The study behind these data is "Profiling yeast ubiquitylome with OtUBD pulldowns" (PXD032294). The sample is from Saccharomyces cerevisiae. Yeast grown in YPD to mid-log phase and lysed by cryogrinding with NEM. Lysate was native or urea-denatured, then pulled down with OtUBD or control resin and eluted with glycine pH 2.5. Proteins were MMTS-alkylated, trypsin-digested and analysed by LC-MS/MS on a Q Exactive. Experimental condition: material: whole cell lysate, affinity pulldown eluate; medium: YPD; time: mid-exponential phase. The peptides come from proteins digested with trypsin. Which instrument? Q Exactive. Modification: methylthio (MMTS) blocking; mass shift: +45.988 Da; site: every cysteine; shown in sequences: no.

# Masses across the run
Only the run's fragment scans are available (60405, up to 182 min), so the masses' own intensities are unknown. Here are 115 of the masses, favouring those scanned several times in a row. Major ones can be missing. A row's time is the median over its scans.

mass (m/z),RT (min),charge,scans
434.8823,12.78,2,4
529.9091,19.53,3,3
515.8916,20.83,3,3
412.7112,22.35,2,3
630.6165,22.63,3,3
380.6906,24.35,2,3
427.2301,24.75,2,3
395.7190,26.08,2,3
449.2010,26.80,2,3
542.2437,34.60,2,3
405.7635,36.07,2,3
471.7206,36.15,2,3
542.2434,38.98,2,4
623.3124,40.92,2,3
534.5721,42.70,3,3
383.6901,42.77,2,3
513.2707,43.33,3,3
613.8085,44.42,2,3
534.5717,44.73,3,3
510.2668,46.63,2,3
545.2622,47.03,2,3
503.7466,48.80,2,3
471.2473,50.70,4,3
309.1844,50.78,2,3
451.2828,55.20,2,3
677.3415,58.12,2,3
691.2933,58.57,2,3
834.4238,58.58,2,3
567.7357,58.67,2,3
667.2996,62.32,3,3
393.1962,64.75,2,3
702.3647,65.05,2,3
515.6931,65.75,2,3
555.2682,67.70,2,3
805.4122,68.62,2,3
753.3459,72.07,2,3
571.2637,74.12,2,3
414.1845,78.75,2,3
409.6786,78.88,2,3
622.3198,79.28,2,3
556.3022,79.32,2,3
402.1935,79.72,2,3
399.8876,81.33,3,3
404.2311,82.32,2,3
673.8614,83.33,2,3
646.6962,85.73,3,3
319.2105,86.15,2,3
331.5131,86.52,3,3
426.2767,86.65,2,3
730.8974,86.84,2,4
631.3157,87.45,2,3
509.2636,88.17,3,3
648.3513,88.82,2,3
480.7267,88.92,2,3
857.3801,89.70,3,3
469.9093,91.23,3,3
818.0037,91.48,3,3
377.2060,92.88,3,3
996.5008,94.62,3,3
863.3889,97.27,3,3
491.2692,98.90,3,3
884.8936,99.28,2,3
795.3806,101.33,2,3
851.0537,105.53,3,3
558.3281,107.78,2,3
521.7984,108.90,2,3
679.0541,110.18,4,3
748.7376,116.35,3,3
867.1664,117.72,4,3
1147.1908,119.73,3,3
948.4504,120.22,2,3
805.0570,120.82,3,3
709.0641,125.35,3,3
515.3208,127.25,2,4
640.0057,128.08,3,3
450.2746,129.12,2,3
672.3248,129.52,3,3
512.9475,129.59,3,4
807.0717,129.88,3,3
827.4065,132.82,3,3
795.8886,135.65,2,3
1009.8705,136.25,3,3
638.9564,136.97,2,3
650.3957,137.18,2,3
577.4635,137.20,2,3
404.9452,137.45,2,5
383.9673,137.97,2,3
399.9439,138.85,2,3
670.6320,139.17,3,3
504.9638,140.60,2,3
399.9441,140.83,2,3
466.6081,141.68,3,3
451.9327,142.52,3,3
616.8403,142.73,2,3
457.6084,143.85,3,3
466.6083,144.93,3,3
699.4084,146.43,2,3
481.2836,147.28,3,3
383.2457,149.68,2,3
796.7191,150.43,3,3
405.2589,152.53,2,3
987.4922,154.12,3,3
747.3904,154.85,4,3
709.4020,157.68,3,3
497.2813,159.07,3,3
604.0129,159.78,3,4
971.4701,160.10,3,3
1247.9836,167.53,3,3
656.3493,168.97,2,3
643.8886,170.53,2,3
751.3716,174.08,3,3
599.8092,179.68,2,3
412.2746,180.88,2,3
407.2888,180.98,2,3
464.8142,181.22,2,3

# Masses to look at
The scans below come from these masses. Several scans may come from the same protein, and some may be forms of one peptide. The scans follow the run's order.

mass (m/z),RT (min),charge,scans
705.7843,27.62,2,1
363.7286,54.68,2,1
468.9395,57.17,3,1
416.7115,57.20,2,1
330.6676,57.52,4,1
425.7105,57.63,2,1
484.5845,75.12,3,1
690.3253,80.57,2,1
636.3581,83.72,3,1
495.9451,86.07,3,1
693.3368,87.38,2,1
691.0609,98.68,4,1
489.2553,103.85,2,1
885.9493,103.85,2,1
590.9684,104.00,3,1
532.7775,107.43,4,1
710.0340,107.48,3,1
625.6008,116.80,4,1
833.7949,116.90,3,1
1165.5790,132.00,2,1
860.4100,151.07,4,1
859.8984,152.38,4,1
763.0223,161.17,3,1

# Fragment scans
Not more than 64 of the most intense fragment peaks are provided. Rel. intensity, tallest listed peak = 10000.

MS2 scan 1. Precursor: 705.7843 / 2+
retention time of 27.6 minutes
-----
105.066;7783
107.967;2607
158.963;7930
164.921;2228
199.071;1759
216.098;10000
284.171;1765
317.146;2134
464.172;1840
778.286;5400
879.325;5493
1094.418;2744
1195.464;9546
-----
Labelled peaks: 284.17 y2 +HK | 778.29 y6 | 879.33 y7 +T | 1094.42 y9 +SQ | 1195.46 y10 +T | 216.10 b2 +SQ | 317.15 b3 +T | 199.07 b2-NH3
Shortlist: {"SQTSQTCSEEHK": "90%"}

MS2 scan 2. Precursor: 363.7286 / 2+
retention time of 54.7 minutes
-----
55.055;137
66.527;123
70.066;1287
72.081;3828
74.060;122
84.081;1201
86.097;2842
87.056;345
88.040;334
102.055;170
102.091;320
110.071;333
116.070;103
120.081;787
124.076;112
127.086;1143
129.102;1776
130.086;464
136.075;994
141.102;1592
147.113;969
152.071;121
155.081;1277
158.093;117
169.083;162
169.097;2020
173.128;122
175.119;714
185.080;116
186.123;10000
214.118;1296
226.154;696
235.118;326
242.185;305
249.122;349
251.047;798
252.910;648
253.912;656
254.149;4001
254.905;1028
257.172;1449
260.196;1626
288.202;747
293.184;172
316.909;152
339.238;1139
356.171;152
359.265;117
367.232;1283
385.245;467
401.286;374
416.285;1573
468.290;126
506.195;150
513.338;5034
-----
Labelled peaks: 147.11 y1 +K | 260.20 y2 +L | 359.27 y3 +V | 416.29 y4 +G | 513.34 y5 +P | 257.17 y5^2 | 214.12 b2 +NV | 129.10 y1-H2O | 130.09 y1-NH3 | 242.19 y2-H2O | 87.06 a1 | 186.12 a2 | 127.09 int(PG-CO) | 155.08 int(PG) | 254.15 int(VPG) | 367.23 int(PGVL) | 70.07 Imm-P | 72.08 Imm-V | 84.08 Imm-K-NH3 | 86.10 Imm-L/I
Shortlist: {"NVPGVLK": "99%"}

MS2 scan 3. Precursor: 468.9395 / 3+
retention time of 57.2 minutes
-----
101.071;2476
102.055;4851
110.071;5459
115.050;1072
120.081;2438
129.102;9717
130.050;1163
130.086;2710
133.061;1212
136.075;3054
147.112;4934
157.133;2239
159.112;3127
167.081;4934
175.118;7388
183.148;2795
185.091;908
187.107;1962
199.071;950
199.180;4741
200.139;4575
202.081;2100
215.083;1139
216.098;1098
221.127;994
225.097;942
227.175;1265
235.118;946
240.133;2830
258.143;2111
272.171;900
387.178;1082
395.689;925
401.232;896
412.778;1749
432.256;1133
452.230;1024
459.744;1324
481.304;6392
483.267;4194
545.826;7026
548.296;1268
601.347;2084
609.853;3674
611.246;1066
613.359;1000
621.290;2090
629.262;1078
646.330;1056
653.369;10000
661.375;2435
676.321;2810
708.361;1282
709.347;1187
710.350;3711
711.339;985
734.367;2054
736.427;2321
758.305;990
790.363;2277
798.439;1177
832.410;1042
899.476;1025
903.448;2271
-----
Labelled peaks: 175.12 y1 +R | 412.78 y7^2 | 481.30 y8^2 +H | 545.83 y9^2 +E | 609.85 y10^2 +Q | 653.37 y11^2 +S | 187.11 b2 +VS | 601.35 y10-NH3^2 | 159.11 a2 | 101.07 Imm-Q | 102.06 Imm-E | 110.07 Imm-H
Shortlist: {"VSQEHGILRPIR": "99%"}

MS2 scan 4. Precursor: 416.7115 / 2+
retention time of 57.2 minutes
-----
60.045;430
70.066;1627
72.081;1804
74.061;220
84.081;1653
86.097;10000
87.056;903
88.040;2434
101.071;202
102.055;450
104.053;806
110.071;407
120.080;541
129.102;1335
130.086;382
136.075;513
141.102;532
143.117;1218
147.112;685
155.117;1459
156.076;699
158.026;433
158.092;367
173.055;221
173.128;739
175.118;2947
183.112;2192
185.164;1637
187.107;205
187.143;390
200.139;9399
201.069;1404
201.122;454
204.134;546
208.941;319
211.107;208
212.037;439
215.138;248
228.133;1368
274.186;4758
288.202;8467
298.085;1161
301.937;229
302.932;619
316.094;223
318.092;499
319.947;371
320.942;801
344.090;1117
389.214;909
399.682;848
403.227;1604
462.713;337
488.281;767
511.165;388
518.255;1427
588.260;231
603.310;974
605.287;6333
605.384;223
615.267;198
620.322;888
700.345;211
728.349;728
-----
Labelled peaks: 175.12 y1 +R | 288.20 y2 +L | 403.23 y3 +D | 518.26 y4 +D | 605.29 y5 +S | 228.13 b2 +NL | 158.09 y1-NH3 | 588.26 y5-NH3 | 211.11 b2-NH3 | 87.06 a1 | 200.14 a2 | 173.13 int(LS-CO) | 183.11 int(LS-H2O) | 201.12 int(LS) | 318.09 int(SDD) | 60.05 Imm-S | 86.10 Imm-L/I | 88.04 Imm-D
Shortlist: {"NLSDDLR": "99%"}

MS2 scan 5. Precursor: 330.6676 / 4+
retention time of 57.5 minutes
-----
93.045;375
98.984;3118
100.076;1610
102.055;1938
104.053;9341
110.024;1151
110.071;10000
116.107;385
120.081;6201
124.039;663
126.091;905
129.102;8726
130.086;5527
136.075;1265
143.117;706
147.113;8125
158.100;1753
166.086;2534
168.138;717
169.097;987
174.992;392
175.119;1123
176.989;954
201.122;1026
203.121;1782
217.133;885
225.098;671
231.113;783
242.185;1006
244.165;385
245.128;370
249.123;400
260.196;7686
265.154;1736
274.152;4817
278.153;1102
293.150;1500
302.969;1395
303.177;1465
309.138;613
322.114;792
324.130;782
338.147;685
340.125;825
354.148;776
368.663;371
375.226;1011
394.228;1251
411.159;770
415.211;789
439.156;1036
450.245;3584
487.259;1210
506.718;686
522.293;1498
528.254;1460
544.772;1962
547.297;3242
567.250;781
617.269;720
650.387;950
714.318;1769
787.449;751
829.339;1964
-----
Labelled peaks: 147.11 y1 +K | 260.20 y2 +L | 375.23 y3 +D | 522.29 y4 +F | 650.39 y5 +K | 787.45 y6 +H | 394.23 y6^2 | 487.26 y8^2 +GE | 544.77 y9^2 +D | 231.11 b2 +MV | 129.10 y1-H2O | 130.09 y1-NH3 | 242.19 y2-H2O | 203.12 a2 | 324.13 int(GEH) | 439.16 int(DGEH) | 528.25 int(HKFD) | 102.06 Imm-E | 104.05 Imm-M | 110.07 Imm-H | 120.08 Imm-F
Shortlist: {"MVDGEHKFDLK at M+1": "99%"}

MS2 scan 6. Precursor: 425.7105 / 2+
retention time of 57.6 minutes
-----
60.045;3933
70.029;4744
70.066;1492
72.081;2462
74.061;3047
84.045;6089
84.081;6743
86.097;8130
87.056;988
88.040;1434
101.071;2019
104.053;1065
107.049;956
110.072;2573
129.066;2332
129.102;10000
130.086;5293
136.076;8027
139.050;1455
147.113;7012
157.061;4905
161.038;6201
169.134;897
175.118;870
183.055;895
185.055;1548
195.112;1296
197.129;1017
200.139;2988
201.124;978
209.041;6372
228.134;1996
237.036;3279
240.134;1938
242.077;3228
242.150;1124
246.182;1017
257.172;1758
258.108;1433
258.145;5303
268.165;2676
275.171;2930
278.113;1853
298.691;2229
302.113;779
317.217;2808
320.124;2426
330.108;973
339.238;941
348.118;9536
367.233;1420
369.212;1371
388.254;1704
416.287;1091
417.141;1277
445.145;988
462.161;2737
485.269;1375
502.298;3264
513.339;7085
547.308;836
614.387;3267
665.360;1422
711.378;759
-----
Labelled peaks: 147.11 y1 +K | 246.18 y2 +V | 317.22 y3 +A | 416.29 y4 +V | 513.34 y5 +P | 257.17 y5^2 | 614.39 y6 +T | 237.04 b2 +SC | 129.10 y1-H2O | 130.09 y1-NH3 | 298.69 y6-H2O^2 | 60.05 a1 | 209.04 a2 | 268.17 int(PVA) | 367.23 int(PVAV) | 369.21 int(TPVA) | 70.07 Imm-P | 72.08 Imm-V | 74.06 Imm-T | 84.08 Imm-K-NH3
Shortlist: {"SCTPVAVK": "99%"}

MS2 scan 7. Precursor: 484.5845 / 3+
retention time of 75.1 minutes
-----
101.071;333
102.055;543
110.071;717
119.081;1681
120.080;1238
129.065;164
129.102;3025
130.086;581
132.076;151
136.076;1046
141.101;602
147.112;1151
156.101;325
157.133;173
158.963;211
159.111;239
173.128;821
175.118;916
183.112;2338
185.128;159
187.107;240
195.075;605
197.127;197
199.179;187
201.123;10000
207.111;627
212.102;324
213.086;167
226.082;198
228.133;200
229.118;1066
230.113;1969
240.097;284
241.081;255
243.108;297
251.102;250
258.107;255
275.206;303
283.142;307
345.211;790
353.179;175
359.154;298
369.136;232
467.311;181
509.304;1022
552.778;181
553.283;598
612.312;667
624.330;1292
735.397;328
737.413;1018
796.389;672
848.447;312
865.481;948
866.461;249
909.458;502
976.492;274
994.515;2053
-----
Labelled peaks: 147.11 y1 +K | 275.21 y2 +K | 509.30 y4 +SF | 624.33 y5 +D | 737.41 y6 +I | 994.52 y8 +EQ | 612.31 y10^2 +TQ | 229.12 b2 +DI | 129.10 y1-H2O | 130.09 y1-NH3 | 848.45 y7-NH3 | 201.12 a2 | 212.10 int(TQ-H2O) | 230.11 int(TQ) | 240.10 int(QE-H2O) | 258.11 int(QE) | 359.15 int(TQE) | 101.07 Imm-Q | 102.06 Imm-E | 120.08 Imm-F
Shortlist: {"DITQEQIDSFKK": "99%"}

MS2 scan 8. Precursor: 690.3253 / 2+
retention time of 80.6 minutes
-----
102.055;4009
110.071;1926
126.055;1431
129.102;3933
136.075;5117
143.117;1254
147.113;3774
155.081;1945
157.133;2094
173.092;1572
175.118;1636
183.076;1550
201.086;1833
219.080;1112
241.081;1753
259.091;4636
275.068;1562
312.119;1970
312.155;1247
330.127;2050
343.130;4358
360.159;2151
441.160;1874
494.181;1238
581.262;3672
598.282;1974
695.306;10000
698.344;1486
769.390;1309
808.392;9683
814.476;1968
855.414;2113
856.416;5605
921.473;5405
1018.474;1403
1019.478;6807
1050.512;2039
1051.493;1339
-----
Labelled peaks: 175.12 y1 +R | 581.26 y4 +YQD | 695.31 y5 +N | 808.39 y6 +L | 921.47 y7 +L | 1050.51 y8 +E | 201.09 b2 +EA | 330.13 b3 +E | 183.08 b2-H2O | 312.12 b3-H2O | 441.16 b4-H2O | 102.06 a1 | 173.09 a2 | 241.08 int(EE-H2O) | 259.09 int(EE) | 136.08 Imm-Y
Shortlist: {"EAEELLNYQDR": "99%"}

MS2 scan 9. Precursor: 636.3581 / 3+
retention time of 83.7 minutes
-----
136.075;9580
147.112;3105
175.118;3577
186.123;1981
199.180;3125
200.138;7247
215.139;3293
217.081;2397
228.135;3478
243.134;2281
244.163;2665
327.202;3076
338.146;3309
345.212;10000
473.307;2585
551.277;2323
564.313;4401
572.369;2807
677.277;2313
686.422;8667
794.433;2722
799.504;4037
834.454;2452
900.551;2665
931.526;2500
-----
Labelled peaks: 147.11 y1 +K | 345.21 y3 +PT | 473.31 y4 +K | 572.37 y5 +V | 686.42 y6 +N | 799.50 y7 +L | 900.55 y8 +T | 564.31 b5 | 327.20 y3-H2O | 199.18 a2 | 200.14 int(LN-CO) | 215.14 int(TL) | 217.08 int(SE) | 228.14 int(LN) | 243.13 int(LE) | 338.15 int(EHA)
Shortlist: {"LLEHALNSETLNVKPTK": "99%"}

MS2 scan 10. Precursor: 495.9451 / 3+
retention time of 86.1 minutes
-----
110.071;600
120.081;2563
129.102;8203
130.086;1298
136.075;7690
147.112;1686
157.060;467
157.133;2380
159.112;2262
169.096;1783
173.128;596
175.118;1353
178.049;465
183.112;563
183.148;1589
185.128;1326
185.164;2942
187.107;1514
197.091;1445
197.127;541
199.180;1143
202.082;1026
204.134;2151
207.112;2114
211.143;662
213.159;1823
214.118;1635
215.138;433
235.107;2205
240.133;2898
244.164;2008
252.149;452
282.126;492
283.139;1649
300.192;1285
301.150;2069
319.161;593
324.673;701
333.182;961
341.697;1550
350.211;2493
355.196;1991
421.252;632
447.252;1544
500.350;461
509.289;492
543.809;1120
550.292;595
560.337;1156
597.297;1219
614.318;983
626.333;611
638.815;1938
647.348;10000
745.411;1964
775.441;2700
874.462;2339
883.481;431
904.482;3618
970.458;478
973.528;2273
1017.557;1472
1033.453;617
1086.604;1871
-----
Labelled peaks: 147.11 y1 +K | 204.13 y2 +G | 319.16 y3 +D | 447.25 y4 +K | 560.34 y5 +L | 745.41 y7 +NA | 874.46 y8 +E | 973.53 y9 +V | 1086.60 y10 +L | 543.81 y10^2 | 214.12 b2 +VN | 301.15 b3 +S | 129.10 y1-H2O | 130.09 y1-NH3 | 187.11 y2-NH3 | 197.09 b2-NH3 | 283.14 b3-H2O | 300.19 int(SVL)
Shortlist: {"VNSVLVENALKDGK": "99%"}

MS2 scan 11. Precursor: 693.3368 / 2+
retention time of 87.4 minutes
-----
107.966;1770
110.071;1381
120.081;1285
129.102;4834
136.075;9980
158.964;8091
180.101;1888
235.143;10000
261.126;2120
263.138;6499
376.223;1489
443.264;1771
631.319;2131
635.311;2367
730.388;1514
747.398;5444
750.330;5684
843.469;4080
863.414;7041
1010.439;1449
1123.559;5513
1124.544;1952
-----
Labelled peaks: 635.31 y7 | 750.33 y8 +D | 863.41 y9 +I | 1010.44 y10 +M[Oxidation] | 1123.56 y11 +I | 263.14 b2 +YV | 376.22 b3 +I | 1124.54 b11 | 235.14 a2 | 261.13 int(IM[Oxidation]) | 136.08 Imm-Y
Shortlist: {"YVIM[Oxidation]IDAGSTGSR": "99%"}

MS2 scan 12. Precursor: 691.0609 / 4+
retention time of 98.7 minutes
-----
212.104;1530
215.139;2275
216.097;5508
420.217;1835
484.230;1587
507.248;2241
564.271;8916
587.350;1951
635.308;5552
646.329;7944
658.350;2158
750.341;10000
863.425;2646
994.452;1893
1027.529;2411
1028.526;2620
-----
Relative to scan 11, the neutral mass is about 1375.56 Da heavier. The peaks in common include that scan's y7, y8 and y9.
Labelled peaks: 420.22 y4 | 507.25 y5 +S | 564.27 y6 +G | 635.31 y7 +A | 750.34 y8 +D | 863.43 y9 +I | 994.45 y10 +M | 216.10 b2 +SQ
Shortlist: {"SQTSQTCSEEHKYVIMIDAGSTGSR": "90%"}

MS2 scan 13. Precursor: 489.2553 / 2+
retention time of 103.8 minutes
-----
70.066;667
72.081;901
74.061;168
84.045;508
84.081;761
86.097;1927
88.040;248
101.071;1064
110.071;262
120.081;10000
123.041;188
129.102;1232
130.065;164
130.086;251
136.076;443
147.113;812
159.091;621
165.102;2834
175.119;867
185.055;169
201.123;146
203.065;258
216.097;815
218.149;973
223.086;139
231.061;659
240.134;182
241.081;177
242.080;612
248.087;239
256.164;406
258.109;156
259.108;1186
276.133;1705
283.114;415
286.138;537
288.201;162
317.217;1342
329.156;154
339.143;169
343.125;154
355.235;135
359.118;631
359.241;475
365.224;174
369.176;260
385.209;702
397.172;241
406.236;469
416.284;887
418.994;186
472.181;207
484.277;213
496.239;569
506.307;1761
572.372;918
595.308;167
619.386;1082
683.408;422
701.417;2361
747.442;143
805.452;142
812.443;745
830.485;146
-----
Labelled peaks: 175.12 y1 +R | 288.20 y2 +L | 359.24 y3 +A | 506.31 y4 +F | 619.39 y5 +I | 747.44 y6 +Q | 231.06 b2 +DD | 359.12 b3 +Q | 88.04 a1 | 203.07 a2 | 84.05 Imm-Q-NH3 | 86.10 Imm-L/I | 101.07 Imm-Q | 120.08 Imm-F
Shortlist: {"DDQIFALR": "99%"}

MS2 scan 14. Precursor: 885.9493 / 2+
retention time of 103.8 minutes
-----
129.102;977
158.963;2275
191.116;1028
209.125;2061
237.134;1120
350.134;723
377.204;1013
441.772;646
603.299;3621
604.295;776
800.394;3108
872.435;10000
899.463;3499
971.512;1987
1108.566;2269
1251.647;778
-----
Labelled peaks: 377.20 y3 +TEK | 603.30 y5 +PE | 872.44 y8 +PAT | 971.51 y9 +V | 1108.57 y10 +H | 350.13 b3 +SDF | 800.39 b7 | 899.46 b8 +V | 129.10 y1-H2O | 237.13 int(HV)
Shortlist: {"SDFVTLHVPATPETEK": "90%"}

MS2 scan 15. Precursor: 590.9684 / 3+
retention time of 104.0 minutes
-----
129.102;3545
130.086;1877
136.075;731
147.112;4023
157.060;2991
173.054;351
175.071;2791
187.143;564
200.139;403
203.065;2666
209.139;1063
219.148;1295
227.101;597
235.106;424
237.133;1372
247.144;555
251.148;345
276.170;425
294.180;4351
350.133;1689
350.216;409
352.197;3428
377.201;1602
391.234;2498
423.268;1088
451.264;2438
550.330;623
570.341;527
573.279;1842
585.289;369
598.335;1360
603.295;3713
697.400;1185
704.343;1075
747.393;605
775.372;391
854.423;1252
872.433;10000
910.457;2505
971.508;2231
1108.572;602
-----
The same neutral mass as scan 14, at another charge and at about the same time. The peaks in common include scan 14's b3, y3, y5, y8 and y9.
Labelled peaks: 147.11 y1 +K | 377.20 y3 +TE | 603.30 y5 +PE | 704.34 y6 +T | 775.37 y7 +A | 872.43 y8 +P | 971.51 y9 +V | 203.07 b2 +SD | 350.13 b3 +F | 129.10 y1-H2O | 130.09 y1-NH3 | 854.42 y8-H2O | 175.07 a2 | 585.29 p-NH3^3 | 209.14 int(HV-CO) | 219.15 int(FV-CO) | 227.10 int(PE) | 237.13 int(HV) | 247.14 int(FV) | 251.15 int(LH) | 350.22 int(LHV) | 352.20 int(TLH) | 451.26 int(VTLH)
Shortlist: {"SDFVTLHVPATPETEK": "99%"}

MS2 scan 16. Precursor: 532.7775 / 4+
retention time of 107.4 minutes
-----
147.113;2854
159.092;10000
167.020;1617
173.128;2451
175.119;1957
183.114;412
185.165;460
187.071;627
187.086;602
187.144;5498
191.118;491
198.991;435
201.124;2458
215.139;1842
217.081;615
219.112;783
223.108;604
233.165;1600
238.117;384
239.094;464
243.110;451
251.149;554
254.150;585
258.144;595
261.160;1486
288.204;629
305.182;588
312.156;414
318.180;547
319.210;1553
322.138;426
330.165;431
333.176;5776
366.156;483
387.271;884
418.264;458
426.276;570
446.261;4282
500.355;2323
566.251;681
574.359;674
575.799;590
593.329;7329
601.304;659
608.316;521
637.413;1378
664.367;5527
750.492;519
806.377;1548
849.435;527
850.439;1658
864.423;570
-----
Labelled peaks: 147.11 y1 +K | 333.18 y3 +GE | 446.26 y4 +I | 593.33 y5 +F | 664.37 y6 +A | 850.44 y7 +W | 201.12 b2 +LS | 330.17 b3 +E | 575.80 b10^2 | 258.14 y2-H2O | 183.11 b2-H2O | 312.16 b3-H2O | 806.38 b7-H2O | 173.13 a2 | 187.07 int(GE) | 191.12 int(AF-CO) | 217.08 int(SE) | 219.11 int(AF) | 233.17 int(FI-CO) | 243.11 int(NQ) | 251.15 int(HI) | 261.16 int(FI) | 318.18 int(FIG) | 159.09 Imm-W
Shortlist: {"LSENDKHIVNQWAFIGEK": "99%"}

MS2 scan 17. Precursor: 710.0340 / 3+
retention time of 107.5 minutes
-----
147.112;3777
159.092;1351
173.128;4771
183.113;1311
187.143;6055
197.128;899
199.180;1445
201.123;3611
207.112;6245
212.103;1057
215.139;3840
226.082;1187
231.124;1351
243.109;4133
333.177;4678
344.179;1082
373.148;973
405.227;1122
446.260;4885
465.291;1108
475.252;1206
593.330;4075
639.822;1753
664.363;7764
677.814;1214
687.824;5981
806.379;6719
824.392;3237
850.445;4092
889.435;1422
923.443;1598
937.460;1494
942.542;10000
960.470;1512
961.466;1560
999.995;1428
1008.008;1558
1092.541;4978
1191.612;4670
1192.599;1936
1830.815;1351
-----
The same neutral mass as scan 16, in a different charge state and at about the same time. Shared peaks include that scan's b2, y1, y3, y4, y5, y6 and y7.
Labelled peaks: 147.11 y1 +K | 333.18 y3 +GE | 446.26 y4 +I | 593.33 y5 +F | 664.36 y6 +A | 850.45 y7 +W | 1092.54 y9 +NQ | 1191.61 y10 +V | 1008.01 y17^2 | 201.12 b2 +LS | 824.39 b7 | 937.46 b8 +I | 639.82 b11^2 +VNQ | 961.47 y8-NH3 | 183.11 b2-H2O | 806.38 b7-H2O | 173.13 a2 | 243.11 int(NQ) | 159.09 Imm-W
Shortlist: {"LSENDKHIVNQWAFIGEK": "99%"}

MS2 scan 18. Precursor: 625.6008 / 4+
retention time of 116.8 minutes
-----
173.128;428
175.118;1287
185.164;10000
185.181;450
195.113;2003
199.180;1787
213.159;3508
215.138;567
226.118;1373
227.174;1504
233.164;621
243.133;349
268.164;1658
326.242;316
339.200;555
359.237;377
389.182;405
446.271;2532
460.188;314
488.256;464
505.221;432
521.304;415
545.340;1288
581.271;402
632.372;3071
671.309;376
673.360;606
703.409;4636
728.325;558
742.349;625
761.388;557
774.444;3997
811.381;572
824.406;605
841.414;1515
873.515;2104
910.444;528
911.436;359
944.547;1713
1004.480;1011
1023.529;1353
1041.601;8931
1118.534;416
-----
Labelled peaks: 175.12 y1 +R | 359.24 y3 +AL | 446.27 y4 +S | 545.34 y5 +V | 632.37 y6 +S | 703.41 y7 +A | 774.44 y8 +A | 873.52 y9 +V | 944.55 y10 +A | 1041.60 y11 +P | 521.30 y11^2 | 213.16 b2 +VI | 326.24 b3 +I | 185.16 a2 | 199.18 int(II-CO) | 227.17 int(II) | 268.16 int(PAV) | 339.20 int(PAVA)
Shortlist: {"VIIFGEHSAVYNKPAVAASVSALR": "99%"}

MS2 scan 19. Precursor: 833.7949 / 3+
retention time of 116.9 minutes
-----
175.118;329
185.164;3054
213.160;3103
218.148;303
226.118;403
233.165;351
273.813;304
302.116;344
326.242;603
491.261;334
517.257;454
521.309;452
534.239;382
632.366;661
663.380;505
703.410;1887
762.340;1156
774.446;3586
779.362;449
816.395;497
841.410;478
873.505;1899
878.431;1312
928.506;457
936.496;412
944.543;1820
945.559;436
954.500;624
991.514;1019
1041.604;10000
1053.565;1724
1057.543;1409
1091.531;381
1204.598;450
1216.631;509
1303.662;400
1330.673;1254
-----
The same neutral mass as scan 18, in a different charge state and at about the same time. The peaks in common include that scan's y1, y6, y7, y8, y9, y10, y11 and y11^2.
Labelled peaks: 175.12 y1 +R | 632.37 y6 | 703.41 y7 +A | 774.45 y8 +A | 873.51 y9 +V | 944.54 y10 +A | 1041.60 y11 +P | 521.31 y11^2 | 213.16 b2 +VI | 326.24 b3 +I | 954.50 b9 | 1053.57 b10 +V | 1216.63 b11 +Y | 1330.67 b12 +N | 936.50 b9-H2O | 185.16 a2
Shortlist: {"VIIFGEHSAVYNKPAVAASVSALR": "99%"}

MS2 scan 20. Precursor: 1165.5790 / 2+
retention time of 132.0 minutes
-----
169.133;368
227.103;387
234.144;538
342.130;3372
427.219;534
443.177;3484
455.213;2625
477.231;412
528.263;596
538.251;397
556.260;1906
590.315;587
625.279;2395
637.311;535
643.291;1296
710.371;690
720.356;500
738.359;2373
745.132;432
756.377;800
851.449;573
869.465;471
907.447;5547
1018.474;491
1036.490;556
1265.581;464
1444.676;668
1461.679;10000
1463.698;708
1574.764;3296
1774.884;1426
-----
Labelled peaks: 234.14 y2 +SK | 477.23 y4 +QD | 590.32 y5 +L | 907.45 y8 +PGY | 1036.49 y9 +E | 1265.58 y11 +ND | 1461.68 y13 +PV | 1574.76 y14 +L | 1774.88 y16 +SI | 443.18 b4 | 556.26 b5 +I | 643.29 b6 +S | 756.38 b7 +I | 869.47 b8 +L | 1018.47 y9-H2O | 1444.68 y13-NH3 | 538.25 b5-H2O | 625.28 b6-H2O | 738.36 b7-H2O | 851.45 b8-H2O | 528.26 a5 | 227.10 int(PE) | 342.13 int(PED) | 455.21 int(PEDI)
Shortlist: {"TPEDISILPVNDEPGYLQDSK": "99%"}

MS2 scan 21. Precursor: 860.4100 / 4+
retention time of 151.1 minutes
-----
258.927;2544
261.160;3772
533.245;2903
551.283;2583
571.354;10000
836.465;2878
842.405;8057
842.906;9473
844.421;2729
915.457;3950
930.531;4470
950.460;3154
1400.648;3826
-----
Labelled peaks: 571.35 y5 | 836.47 y7 +HQ | 842.41 y15^2 | 261.16 b2 +FL | 842.91 y15^2+i
Shortlist: {"FLTDEILNKDAQCQSPPCSFNGVHQPSLVR at M+3": "50%", "FLTDEILNKDAQCQSPPCSFN[Deamidated]GVHQPSLVR at M+2": "5%"}

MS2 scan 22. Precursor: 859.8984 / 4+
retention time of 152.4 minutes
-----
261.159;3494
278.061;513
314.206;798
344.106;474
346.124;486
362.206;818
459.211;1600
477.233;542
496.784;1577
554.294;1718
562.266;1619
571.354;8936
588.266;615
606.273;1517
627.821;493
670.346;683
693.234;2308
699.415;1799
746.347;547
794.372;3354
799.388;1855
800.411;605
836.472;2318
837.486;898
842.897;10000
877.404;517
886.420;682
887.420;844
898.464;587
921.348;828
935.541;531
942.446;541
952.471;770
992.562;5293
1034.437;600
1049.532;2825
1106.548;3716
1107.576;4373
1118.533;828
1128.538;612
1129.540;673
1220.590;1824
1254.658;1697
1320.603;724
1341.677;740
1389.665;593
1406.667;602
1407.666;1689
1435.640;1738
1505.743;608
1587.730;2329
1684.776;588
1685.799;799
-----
Labelled peaks: 571.35 y5 | 699.42 y6 +Q | 836.47 y7 +H | 935.54 y8 +V | 992.56 y9 +G | 496.78 y9^2 | 1107.58 y10 +N[Deamidated] | 554.29 y10^2 | 1254.66 y11 +F | 627.82 y11^2 | 1341.68 y12 +S | 1587.73 y14 +PC | 794.37 y14^2 | 1684.78 y15 +P | 842.90 y15^2 | 562.27 y15^3 | 886.42 y16^2 +S | 261.16 b2 +FL | 362.21 b3 +T | 477.23 b4 +D | 606.27 b5 +E | 877.40 y16-H2O^2 | 588.27 b5-H2O | 278.06 int(QC) | 344.11 int(PPC) | 346.12 int(TDE) | 693.23 int(PPCSFN[Deamidated])
Shortlist: {"FLTDEILNKDAQCQSPPCSFN[Deamidated]GVHQPSLVR": "99%"}

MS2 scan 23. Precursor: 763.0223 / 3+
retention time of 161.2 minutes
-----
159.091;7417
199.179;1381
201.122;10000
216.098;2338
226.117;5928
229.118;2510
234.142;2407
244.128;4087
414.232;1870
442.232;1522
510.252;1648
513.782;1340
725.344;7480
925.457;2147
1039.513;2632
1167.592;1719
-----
Labelled peaks: 234.14 y2 +SK | 510.25 y4 +FE | 725.34 y6 +SQ | 925.46 y8 +SL | 1039.51 y9 +N | 229.12 b2 +DL | 201.12 a2 | 216.10 int(TN) | 159.09 Imm-W
Shortlist: {"DLFTNELNDWNSLSQFESK": "90%"}

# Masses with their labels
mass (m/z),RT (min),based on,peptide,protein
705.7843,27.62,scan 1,SQTSQTCSEEHK,GDA1
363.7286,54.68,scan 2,NVPGVLK,SER33 (or a close relative)
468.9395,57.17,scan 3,VSQEHGILRPIR,DSD1
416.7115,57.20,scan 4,NLSDDLR,ERG12
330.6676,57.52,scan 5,MVDGEHKFDLK at M+1,GDA1
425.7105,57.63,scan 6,SCTPVAVK,GDA1
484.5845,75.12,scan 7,DITQEQIDSFKK,ERG12
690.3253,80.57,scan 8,EAEELLNYQDR,DSD1
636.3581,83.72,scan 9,LLEHALNSETLNVKPTK,ARP8
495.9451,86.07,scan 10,VNSVLVENALKDGK,GDA1
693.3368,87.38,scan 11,YVIM[Oxidation]IDAGSTGSR,GDA1
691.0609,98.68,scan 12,SQTSQTCSEEHKYVIMIDAGSTGSR,GDA1
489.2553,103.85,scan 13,DDQIFALR,ARP8
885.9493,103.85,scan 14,SDFVTLHVPATPETEK,SER33 (or a close relative)
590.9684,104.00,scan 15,SDFVTLHVPATPETEK,SER33 (or a close relative)
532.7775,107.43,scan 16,LSENDKHIVNQWAFIGEK,ERG12
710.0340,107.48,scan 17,LSENDKHIVNQWAFIGEK,ERG12
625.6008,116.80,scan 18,VIIFGEHSAVYNKPAVAASVSALR,ERG12
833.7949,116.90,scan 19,VIIFGEHSAVYNKPAVAASVSALR,ERG12
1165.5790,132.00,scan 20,TPEDISILPVNDEPGYLQDSK,GDA1
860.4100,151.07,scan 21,FLTDEILNKDAQCQSPPCSFNGVHQPSLVR at M+3 (uncertain),"GDA1, if the peptide is right"
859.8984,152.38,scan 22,FLTDEILNKDAQCQSPPCSFN[Deamidated]GVHQPSLVR,GDA1
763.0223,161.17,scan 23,DLFTNELNDWNSLSQFESK,ARP8

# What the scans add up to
- Scans 1, 5, 6, 10, 11, 12, 20 and 22: 8 peptides of Guanosine-diphosphatase (GDA1, P32621). These scans cover residues 47-67, 81-105, 163-170, 265-275, 300-313 and 366-395 of its 518 residues. Scan 21 may belong here too.
- Scans 2, 14 and 15: 2 peptides of D-3-phosphoglycerate dehydrogenase 2 (SER33, P40510). These scans cover residues 251-266 and 406-412 of its 469 residues. Each could also come from a close relative.
- Scans 3 and 8: 2 peptides of D-serine dehydratase (DSD1, P53095). These scans cover residues 90-100 and 367-378 of its 428 residues.
- Scans 4, 7, 16, 17, 18 and 19: 4 peptides of Mevalonate kinase (ERG12, P07277). These scans cover residues 13-36, 175-192, 337-343 and 365-376 of its 443 residues.
- Scans 9, 13 and 23: 3 peptides of Actin-like protein ARP8 (ARP8, Q12386). These scans cover residues 212-219, 428-444 and 639-657 of its 881 residues.